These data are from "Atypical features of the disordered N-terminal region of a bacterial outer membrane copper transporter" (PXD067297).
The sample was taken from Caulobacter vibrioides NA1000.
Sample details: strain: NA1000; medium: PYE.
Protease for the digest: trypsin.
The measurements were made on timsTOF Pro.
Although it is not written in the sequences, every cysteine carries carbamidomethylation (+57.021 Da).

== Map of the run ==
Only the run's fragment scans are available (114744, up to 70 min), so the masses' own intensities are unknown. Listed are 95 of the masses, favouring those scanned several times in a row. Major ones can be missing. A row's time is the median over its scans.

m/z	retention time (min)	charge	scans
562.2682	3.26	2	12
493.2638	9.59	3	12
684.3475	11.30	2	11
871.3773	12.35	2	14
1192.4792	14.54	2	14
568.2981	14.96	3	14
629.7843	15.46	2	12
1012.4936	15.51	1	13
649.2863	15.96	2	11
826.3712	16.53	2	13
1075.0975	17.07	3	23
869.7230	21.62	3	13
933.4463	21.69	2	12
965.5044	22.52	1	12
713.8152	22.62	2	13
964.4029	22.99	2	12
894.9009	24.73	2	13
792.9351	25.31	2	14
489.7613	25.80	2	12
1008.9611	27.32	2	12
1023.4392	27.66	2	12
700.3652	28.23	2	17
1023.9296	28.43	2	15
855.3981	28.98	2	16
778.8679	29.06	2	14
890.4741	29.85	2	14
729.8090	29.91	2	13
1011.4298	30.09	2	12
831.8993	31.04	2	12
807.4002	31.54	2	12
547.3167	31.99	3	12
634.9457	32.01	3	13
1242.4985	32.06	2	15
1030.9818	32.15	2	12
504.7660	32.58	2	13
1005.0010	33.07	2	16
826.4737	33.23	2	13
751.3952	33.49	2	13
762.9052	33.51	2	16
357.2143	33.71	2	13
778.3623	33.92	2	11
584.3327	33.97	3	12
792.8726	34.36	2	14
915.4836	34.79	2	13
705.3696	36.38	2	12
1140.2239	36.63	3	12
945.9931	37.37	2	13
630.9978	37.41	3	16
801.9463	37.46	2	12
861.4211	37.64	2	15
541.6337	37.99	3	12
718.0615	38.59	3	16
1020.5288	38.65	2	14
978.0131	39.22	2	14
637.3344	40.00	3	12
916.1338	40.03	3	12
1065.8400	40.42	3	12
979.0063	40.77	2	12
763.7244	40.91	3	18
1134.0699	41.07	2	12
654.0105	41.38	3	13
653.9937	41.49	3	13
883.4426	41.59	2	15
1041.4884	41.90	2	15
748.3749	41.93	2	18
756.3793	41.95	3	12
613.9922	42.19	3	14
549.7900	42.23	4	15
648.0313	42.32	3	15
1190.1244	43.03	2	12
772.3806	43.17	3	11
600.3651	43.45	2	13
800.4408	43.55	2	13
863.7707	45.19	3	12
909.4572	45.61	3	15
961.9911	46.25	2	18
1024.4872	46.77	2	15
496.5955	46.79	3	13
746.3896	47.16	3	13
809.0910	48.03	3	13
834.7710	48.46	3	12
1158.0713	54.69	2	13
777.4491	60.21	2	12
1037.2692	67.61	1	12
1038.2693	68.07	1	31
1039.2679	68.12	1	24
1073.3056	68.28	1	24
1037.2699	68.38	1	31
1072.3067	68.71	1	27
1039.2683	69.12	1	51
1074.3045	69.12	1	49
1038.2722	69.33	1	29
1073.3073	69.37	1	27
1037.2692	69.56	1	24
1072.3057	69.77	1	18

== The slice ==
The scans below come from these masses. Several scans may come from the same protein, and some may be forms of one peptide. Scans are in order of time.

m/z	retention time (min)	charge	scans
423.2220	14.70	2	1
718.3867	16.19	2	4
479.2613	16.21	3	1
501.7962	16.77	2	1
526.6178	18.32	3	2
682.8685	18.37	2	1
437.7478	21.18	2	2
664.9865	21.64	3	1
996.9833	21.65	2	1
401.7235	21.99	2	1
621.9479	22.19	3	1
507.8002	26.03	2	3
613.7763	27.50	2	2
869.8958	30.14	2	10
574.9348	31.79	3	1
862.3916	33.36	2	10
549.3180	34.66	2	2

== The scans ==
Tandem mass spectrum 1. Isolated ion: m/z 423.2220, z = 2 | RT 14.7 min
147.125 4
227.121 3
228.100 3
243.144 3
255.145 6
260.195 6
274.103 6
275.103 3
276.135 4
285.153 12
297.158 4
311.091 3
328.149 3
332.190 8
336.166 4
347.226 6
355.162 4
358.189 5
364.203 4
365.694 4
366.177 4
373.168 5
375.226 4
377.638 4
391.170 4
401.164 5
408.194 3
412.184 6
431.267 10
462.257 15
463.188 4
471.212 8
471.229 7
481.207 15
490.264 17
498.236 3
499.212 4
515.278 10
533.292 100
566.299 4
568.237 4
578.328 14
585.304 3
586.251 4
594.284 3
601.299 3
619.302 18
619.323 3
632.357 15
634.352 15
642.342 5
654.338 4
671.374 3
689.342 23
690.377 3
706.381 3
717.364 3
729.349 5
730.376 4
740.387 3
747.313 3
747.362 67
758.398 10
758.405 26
Potential peptides:
#1 SGS(-18.01)VADSIK [80%]
#2 S(-18.01)GSVADSIK [5%]
Interpreted peaks under the best match:
- 260.195: y2
- 274.103: ADS internal
- 347.226: y3
- 355.162: S(-18.01)VAD internal
- 366.177: b5-H2O
- 373.168: VADS internal
- 462.257: y4
- 481.207: b6-H2O
- 499.212: b6
- 515.278: y5-H2O
- 533.292: y5
- 568.237: b7-H2O
- 586.251: b7
- 632.357: y6
- 740.387: y8-H2O
- 758.405: y8

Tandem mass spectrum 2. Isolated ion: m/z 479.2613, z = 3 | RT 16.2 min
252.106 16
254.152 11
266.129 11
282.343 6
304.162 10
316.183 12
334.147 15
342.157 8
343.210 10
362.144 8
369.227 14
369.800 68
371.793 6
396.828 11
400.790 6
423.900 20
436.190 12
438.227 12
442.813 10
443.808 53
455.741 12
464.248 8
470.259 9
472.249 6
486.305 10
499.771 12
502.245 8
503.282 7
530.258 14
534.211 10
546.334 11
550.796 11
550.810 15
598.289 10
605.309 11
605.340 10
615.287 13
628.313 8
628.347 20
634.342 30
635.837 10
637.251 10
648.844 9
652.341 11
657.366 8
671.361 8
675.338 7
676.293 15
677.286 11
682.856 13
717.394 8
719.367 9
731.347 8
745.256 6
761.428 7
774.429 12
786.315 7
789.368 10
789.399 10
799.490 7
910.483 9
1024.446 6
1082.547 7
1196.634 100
Potential peptides:
#1 APAPTAVEAERPAR [99%]
Interpreted peaks:
- 343.210: y3
- 438.227: b5
- 455.741: y8-NH3^2
- 464.248: y8^2
- 499.771: y9^2
- 628.347: y5
- 634.342: y12^2
- 682.856: y13^2
- 719.367: b8-H2O
- 910.483: y8-NH3
- 1082.547: y10-NH3
- 1196.634: y11

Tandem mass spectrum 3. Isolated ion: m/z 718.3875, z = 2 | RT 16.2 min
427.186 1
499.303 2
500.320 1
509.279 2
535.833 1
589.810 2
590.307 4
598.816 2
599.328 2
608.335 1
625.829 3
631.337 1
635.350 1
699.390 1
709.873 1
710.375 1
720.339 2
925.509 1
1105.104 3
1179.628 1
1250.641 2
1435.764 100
Potential peptides:
#1 APAPTAVEAERPAR [90%]
Interpreted peaks:
- 499.303: y4
- 509.279: b6
- 589.810: y11-H2O^2
- 590.307: y11-NH3^2
- 598.816: y11^2
- 608.335: b7
- 625.829: y12-NH3^2
- 631.337: b13^2
- 699.390: y6
- 709.873: parent-NH3^2
- 710.375: parent-NH3^2 isotope
- 1179.628: y11-NH3
- 1250.641: y12-NH3
- 1435.764: parent

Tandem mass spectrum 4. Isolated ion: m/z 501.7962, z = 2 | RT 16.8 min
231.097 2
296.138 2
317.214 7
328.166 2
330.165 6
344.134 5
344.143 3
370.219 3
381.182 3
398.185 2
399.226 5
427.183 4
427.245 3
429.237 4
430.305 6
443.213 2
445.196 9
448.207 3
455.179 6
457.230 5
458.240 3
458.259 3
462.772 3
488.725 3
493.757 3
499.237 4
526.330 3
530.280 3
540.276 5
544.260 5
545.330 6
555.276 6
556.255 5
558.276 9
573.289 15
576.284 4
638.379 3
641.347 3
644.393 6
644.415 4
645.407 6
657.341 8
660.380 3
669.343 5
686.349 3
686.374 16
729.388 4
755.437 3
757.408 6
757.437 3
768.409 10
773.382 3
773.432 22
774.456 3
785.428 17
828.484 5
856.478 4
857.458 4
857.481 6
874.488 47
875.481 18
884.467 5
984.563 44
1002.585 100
Potential peptides:
#1 KTEVDIVAK [99%]
Interpreted peaks:
- 317.214: y3
- 330.165: TEV internal
- 344.143: EVD internal
- 399.226: DIVA internal
- 429.237: y8-NH3^2
- 430.305: y4
- 445.196: TEVD internal
- 457.230: EVDI internal
- 458.259: b4
- 545.330: y5
- 555.276: b5-H2O
- 556.255: b5-NH3
- 573.289: b5
- 644.393: y6
- 669.343: b6-NH3
- 686.374: b6
- 755.437: y7-H2O
- 768.409: b7-NH3
- 773.432: y7
- 785.428: b7
- 828.484: a8
- 856.478: b8
- 857.458: y8-NH3
- 874.488: y8
- 1002.585: parent

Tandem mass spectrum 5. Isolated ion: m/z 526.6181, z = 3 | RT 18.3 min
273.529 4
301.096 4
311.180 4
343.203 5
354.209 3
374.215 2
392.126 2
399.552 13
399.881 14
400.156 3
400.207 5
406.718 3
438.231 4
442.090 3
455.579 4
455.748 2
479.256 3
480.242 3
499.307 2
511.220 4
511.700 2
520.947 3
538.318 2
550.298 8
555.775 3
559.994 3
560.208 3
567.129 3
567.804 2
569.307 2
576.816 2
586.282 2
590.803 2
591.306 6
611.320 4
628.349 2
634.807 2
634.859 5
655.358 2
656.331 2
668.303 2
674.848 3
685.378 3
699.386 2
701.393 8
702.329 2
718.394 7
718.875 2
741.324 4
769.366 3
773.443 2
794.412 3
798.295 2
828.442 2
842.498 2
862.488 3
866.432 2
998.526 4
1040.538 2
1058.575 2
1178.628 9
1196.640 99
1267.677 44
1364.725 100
Relative to scan 2, the neutral mass is about 142.07 Da heavier. Shared peaks include scan 2's y3, y5 and y11.
Potential peptides:
#1 AAAPAPTAVEAERPAR [99%]
Interpreted peaks:
- 343.203: y3
- 438.231: PAPTA internal
- 455.579: y13^3
- 455.748: y8-NH3^2
- 479.256: b6
- 499.307: y4
- 520.947: parent-NH3^3
- 550.298: y10^2
- 611.320: y5-NH3
- 628.349: y5
- 699.386: y6
- 718.394: y14^2
- 828.442: y7
- 998.526: y9
- 1178.628: y11-H2O
- 1196.640: y11
- 1267.677: y12
- 1364.725: y13

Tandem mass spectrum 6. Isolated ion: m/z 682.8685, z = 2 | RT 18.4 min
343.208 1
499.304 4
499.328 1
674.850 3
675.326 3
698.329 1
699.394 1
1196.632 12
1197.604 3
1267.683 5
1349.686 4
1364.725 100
Against scan 5, this peptide measures about 213.11 Da lighter. Shared peaks include that scan's y3, y4, y6, y11 and y12.
Potential peptides:
#1 PAPTAVEAERPAR [90%]
Interpreted peaks:
- 343.208: y3
- 499.304: y4
- 699.394: y6
- 1196.632: y11
- 1267.683: y12
- 1364.725: parent

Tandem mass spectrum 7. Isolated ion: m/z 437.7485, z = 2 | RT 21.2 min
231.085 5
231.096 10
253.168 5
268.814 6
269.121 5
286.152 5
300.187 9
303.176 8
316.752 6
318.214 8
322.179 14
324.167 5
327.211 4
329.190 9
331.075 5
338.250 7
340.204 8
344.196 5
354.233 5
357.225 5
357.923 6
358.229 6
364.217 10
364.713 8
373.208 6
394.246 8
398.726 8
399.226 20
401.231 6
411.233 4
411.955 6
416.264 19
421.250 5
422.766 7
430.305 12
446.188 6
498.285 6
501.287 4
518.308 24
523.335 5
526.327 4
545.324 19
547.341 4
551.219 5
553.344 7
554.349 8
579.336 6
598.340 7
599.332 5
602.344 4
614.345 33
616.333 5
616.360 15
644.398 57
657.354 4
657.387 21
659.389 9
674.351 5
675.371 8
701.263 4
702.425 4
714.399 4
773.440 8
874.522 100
Relative to scan 4, the neutral mass is about 128.10 Da lighter. The peaks in common include that scan's y4, y5, y6 and y7.
Potential peptides:
#1 TEVDIVAK [99%]
Interpreted peaks:
- 231.096: b2
- 300.187: y3-NH3
- 430.305: y4
- 545.324: y5
- 644.398: y6
- 657.354: b6
- 773.440: y7

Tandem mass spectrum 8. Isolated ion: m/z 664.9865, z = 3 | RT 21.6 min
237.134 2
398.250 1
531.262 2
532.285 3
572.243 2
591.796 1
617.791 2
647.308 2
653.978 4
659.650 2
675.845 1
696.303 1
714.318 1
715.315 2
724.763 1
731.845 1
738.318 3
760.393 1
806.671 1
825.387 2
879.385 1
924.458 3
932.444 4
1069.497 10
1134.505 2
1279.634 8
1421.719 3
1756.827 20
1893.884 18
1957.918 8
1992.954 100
Potential peptides:
#1 VHGYDAAPIHGDLDQTQR [99%]
Interpreted peaks:
- 237.134: b2
- 531.262: b10^2
- 532.285: y4
- 572.243: b5
- 591.796: y10^2
- 647.308: y5
- 675.845: y12^2
- 696.303: b7-H2O
- 714.318: b7
- 760.393: y6
- 924.458: b9
- 932.444: y8
- 1069.497: y9
- 1279.634: y11
- 1421.719: y13
- 1756.827: y16
- 1893.884: y17
- 1992.954: parent

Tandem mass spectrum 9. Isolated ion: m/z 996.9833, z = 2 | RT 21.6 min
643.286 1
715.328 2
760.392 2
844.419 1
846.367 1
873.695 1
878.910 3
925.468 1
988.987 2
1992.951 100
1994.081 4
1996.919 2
Potential peptides:
#1 VHGYDAAPIHGDLDQTQR [60%]
Interpreted peaks:
- 643.286: b6
- 760.392: y6
- 878.910: y16^2
- 1992.951: parent

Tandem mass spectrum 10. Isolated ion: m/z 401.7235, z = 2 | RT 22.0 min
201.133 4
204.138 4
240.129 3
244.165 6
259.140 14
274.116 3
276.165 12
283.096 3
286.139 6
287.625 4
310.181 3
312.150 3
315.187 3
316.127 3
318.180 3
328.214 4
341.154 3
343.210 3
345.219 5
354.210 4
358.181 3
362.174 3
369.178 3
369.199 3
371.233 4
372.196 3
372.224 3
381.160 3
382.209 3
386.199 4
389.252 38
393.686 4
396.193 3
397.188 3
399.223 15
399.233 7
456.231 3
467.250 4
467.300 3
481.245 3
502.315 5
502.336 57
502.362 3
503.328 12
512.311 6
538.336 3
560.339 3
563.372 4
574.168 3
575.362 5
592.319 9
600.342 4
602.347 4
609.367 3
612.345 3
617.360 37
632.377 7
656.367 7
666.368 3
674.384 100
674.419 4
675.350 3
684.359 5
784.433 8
Potential peptides:
#1 GAGDLLTR [99%]
Interpreted peaks:
- 259.140: y2-NH3
- 276.165: y2
- 286.139: GDL internal
- 372.224: y3-NH3
- 389.252: y3
- 399.223: GDLL internal
- 502.336: y4
- 600.342: y5-NH3
- 617.360: y5
- 656.367: y6-H2O
- 674.384: y6

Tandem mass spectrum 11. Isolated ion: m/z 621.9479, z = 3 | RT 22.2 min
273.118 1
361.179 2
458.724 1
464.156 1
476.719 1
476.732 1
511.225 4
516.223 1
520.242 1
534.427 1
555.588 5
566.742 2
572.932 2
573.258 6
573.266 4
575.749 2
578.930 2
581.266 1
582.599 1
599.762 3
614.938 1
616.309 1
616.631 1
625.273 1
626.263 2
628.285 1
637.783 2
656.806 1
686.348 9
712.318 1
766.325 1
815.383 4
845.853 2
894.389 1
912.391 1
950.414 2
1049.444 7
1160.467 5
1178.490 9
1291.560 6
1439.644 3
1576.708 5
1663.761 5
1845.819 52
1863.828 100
Potential peptides:
#1 EASHQLMDHELPDADR [99%]
Interpreted peaks:
- 273.118: y2-NH3
- 361.179: y3
- 476.732: y8^2
- 516.223: b9-H2O^2
- 573.266: y5
- 578.930: y15^3
- 599.762: y10^2
- 637.783: b11-NH3^2
- 686.348: y6
- 815.383: y7
- 894.389: b8-H2O
- 912.391: b8
- 1049.444: b9
- 1160.467: b10-H2O
- 1178.490: b10
- 1291.560: b11
- 1439.644: y12
- 1576.708: y13
- 1663.761: y14
- 1863.828: parent

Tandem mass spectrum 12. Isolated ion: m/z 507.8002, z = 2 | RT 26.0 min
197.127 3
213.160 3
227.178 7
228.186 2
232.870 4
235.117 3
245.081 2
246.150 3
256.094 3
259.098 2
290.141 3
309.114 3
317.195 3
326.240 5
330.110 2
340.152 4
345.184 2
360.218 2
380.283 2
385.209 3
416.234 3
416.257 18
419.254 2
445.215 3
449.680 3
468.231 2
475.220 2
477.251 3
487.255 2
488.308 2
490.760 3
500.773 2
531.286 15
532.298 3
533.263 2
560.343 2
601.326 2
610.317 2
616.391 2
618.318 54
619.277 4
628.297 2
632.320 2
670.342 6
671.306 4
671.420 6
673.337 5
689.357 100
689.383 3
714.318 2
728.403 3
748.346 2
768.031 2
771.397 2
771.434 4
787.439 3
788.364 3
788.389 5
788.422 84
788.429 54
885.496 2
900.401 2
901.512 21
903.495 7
Potential peptides:
#1 ILVASDVAAR [99%]
Interpreted peaks:
- 213.160: LV internal
- 227.178: b2
- 317.195: y3
- 326.240: b3
- 345.184: y7^2
- 416.257: y4
- 531.286: y5
- 618.318: y6
- 689.357: y7
- 771.397: y8-NH3
- 788.429: y8
- 901.512: y9

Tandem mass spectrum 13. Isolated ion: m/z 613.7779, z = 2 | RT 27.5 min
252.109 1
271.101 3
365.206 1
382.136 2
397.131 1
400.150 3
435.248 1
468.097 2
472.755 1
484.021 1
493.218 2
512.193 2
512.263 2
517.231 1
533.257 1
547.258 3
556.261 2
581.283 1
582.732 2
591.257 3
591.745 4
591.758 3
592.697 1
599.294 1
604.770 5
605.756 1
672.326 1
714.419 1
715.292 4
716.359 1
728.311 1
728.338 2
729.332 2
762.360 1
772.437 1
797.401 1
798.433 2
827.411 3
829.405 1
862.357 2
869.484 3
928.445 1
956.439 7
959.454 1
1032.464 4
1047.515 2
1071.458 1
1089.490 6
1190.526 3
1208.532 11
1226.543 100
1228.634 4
Potential peptides:
#1 HGGLFSEVEHD [99%]
Interpreted peaks:
- 252.109: b3
- 271.101: y2
- 382.136: y3-H2O
- 400.150: y3
- 512.263: b5
- 547.258: b10^2
- 581.283: b6-H2O
- 599.294: b6
- 604.770: parent-H2O^2
- 715.292: y6
- 728.338: b7
- 827.411: b8
- 862.357: y7
- 956.439: b9
- 1032.464: y9
- 1071.458: y10-H2O
- 1089.490: y10
- 1226.543: parent

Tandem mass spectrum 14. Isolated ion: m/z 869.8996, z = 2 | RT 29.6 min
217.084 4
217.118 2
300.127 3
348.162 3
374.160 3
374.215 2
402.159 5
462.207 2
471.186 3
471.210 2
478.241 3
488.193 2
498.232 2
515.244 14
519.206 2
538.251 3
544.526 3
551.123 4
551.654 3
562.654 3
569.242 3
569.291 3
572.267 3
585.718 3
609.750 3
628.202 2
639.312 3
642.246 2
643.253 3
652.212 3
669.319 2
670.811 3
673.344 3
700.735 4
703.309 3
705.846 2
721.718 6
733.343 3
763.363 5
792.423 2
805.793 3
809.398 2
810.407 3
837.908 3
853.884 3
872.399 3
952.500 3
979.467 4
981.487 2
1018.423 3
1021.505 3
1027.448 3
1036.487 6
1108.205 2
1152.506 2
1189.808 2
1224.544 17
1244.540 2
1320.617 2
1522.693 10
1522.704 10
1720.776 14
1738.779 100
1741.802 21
Potential peptides:
#1 SEGGALGMGGNSGGLM(+15.99)TAR [90%]
Interpreted peaks:
- 217.084: b2
- 402.159: b5
- 515.244: b6
- 572.267: b7
- 669.319: y14^2
- 703.309: b8
- 733.343: y16^2
- 979.467: y10
- 1018.423: b12
- 1036.487: y11
- 1224.544: y13
- 1320.617: y14-NH3
- 1522.704: y17
- 1738.779: parent

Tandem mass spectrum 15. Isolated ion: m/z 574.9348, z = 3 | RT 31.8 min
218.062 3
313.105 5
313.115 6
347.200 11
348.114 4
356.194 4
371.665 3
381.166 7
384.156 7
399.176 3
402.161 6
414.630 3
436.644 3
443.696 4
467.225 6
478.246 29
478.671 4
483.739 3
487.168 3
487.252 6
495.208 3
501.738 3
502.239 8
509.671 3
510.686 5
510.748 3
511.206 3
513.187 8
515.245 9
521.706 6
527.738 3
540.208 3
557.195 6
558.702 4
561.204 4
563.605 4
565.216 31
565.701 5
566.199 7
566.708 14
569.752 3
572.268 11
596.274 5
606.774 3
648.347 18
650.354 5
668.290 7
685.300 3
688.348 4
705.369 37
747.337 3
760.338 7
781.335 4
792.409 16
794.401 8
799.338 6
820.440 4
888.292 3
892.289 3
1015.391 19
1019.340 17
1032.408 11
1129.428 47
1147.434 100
Against scan 14, this peptide measures about 16.00 Da lighter. Recurring here: scan 14's b5, b6 and b7.
Potential peptides:
#1 SEGGALGMGGNSGGLMTAR [99%]
Interpreted peaks:
- 313.115: b4-H2O
- 347.200: y3
- 384.156: b5-H2O
- 402.161: b5
- 478.246: y4
- 487.252: a6
- 501.738: y11-H2O^2
- 502.239: y11-NH3^2
- 510.748: y11^2
- 515.245: b6
- 572.268: b7
- 596.274: y13-NH3^2
- 648.347: y6
- 685.300: b8-H2O
- 688.348: y7-NH3
- 705.369: y7
- 760.338: b9
- 792.409: y8
- 799.338: b10-H2O

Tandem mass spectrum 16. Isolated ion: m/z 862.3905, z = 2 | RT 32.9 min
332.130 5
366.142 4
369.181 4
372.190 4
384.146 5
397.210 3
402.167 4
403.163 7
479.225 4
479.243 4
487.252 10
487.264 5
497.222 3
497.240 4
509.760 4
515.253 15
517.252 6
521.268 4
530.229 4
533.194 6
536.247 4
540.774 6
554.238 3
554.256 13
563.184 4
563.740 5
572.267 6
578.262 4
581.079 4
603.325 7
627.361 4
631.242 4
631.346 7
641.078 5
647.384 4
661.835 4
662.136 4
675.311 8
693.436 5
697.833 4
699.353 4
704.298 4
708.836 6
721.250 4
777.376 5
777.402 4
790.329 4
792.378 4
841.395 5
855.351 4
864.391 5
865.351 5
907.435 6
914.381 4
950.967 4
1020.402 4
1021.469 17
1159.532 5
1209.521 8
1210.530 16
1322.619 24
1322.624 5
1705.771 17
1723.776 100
Potential peptides:
#1 SEGGALGMGGN(+0.98)SGGLMTAR [40%]
Interpreted peaks:
- 384.146: b5-H2O
- 402.167: b5
- 487.252: a6
- 497.240: b6-H2O
- 515.253: b6
- 554.256: b7-H2O
- 572.267: b7
- 907.435: y9
- 914.381: b11-H2O
- 1021.469: y11
- 1209.521: y13
- 1322.619: y14
- 1723.776: parent

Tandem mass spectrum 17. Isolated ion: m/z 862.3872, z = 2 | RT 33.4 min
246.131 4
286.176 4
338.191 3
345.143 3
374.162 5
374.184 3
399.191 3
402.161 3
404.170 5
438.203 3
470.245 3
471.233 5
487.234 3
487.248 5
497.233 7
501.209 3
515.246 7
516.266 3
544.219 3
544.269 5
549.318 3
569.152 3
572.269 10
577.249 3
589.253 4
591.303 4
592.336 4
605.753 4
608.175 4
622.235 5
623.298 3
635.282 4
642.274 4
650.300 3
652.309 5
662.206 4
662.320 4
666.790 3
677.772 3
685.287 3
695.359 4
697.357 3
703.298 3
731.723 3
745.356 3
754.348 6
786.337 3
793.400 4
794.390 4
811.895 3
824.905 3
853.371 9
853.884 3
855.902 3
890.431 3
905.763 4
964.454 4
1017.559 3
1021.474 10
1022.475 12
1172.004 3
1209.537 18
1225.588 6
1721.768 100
Potential peptides:
#1 SEGGALGMGGN(+0.98)SGGLMTAR [40%]
Interpreted peaks:
- 402.161: b5
- 487.248: a6
- 497.233: b6-H2O
- 515.246: b6
- 544.269: a7
- 572.269: b7
- 685.287: b8-H2O
- 703.298: b8
- 745.356: y17-H2O^2
- 754.348: y17^2
- 853.371: parent-H2O^2
- 853.884: parent-NH3^2
- 964.454: y10
- 1021.474: y11
- 1022.475: y11 isotope
- 1209.537: y13

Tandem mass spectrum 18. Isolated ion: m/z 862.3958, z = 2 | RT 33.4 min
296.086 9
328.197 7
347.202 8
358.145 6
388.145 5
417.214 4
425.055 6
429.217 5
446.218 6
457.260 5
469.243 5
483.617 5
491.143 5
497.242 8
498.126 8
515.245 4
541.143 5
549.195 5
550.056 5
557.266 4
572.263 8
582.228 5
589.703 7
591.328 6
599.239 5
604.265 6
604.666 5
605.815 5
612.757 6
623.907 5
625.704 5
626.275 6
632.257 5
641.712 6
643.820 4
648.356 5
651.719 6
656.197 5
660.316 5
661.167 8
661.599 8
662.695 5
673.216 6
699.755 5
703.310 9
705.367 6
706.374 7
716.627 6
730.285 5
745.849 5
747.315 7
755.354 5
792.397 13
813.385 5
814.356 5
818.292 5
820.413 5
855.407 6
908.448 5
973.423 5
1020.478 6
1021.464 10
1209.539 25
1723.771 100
Against scan 15, the neutral mass is about 0.99 Da heavier. Recurring here: that scan's b6, b7, y3, y6, y7 and y8.
Potential peptides:
#1 SEGGALGMGGN(+0.98)SGGLMTAR [85%]
Interpreted peaks:
- 347.202: y3
- 417.214: LMTA internal
- 497.242: b6-H2O
- 515.245: b6
- 572.263: b7
- 591.328: y5
- 648.356: y6
- 703.310: b8
- 705.367: y7
- 745.849: y17-NH3^2
- 792.397: y8
- 1021.464: y11
- 1209.539: y13
- 1723.771: parent

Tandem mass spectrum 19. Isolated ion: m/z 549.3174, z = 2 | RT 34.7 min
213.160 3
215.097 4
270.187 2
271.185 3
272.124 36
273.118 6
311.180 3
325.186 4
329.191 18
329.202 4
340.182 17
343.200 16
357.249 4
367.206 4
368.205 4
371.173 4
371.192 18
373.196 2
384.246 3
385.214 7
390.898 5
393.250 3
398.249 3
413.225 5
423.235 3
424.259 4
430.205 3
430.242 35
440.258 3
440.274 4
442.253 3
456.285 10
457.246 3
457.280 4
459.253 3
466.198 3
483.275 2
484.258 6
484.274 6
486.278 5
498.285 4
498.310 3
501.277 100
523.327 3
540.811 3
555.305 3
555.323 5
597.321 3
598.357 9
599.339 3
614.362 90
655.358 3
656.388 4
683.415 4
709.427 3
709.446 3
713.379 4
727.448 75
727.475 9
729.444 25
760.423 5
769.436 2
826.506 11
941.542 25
Potential peptides:
#1 GVDVLIATPGR [99%]
Interpreted peaks:
- 213.160: VL internal
- 272.124: b3
- 311.180: y3-H2O
- 329.191: y3
- 343.200: a4
- 371.192: b4
- 430.242: y4
- 483.275: y5-H2O
- 484.258: y5-NH3
- 484.274: b5
- 501.277: y5
- 540.811: parent-NH3^2
- 614.362: y6
- 709.427: y7-H2O
- 727.448: y7
- 769.436: b8
- 826.506: y8
- 941.542: y9

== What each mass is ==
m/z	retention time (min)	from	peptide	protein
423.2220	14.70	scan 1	SGS(-18.01)VADSIK (site uncertain)	Protein-export membrane protein SecG (A0A0H3C945)
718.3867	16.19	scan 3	APAPTAVEAERPAR	rhlB
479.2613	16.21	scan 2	APAPTAVEAERPAR	rhlB
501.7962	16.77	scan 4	KTEVDIVAK	rhlB
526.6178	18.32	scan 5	AAAPAPTAVEAERPAR	rhlB
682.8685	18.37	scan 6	PAPTAVEAERPAR	rhlB
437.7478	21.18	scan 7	TEVDIVAK	rhlB
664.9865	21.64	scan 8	VHGYDAAPIHGDLDQTQR	rhlB
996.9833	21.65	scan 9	VHGYDAAPIHGDLDQTQR (uncertain)	rhlB, if the peptide is right
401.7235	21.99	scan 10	GAGDLLTR	Protein-export membrane protein SecG (A0A0H3C945)
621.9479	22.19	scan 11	EASHQLMDHELPDADR	Cation efflux family transporter (A0A0H3CFU7)
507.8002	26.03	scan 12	ILVASDVAAR	rhlB
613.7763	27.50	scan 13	HGGLFSEVEHD	Cation efflux family transporter (A0A0H3CFU7)
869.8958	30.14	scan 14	SEGGALGMGGNSGGLM(+15.99)TAR	Protein-export membrane protein SecG (A0A0H3C945)
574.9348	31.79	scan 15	SEGGALGMGGNSGGLMTAR	Protein-export membrane protein SecG (A0A0H3C945)
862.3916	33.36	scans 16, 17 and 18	SEGGALGMGGN(+0.98)SGGLMTAR	Protein-export membrane protein SecG (A0A0H3C945)
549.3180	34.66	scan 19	GVDVLIATPGR	rhlB

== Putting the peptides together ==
- Scans 1, 10, 14, 15 and 18: 3 peptides of Protein-export membrane protein SecG (CCNA_01790, A0A0H3C945). These scans cover residues 26-52 and 78-86 of its 155 residues. Scans 16 and 17 may belong here too.
- Scans 2, 3, 4, 5, 6, 7, 8, 12 and 19: 8 peptides of DEAD-box ATP-dependent RNA helicase RhpA (rhlB, A0A0H3C8I9). These scans cover residues 123-133, 256-264, 268-285, 299-308 and 459-474 of its 517 residues. Scan 9 may belong here too.
- Scans 11 and 13: 2 peptides of Cation efflux family transporter (CCNA_03756, A0A0H3CFU7). These scans cover residues 206-221 and 299-309 of its 309 residues.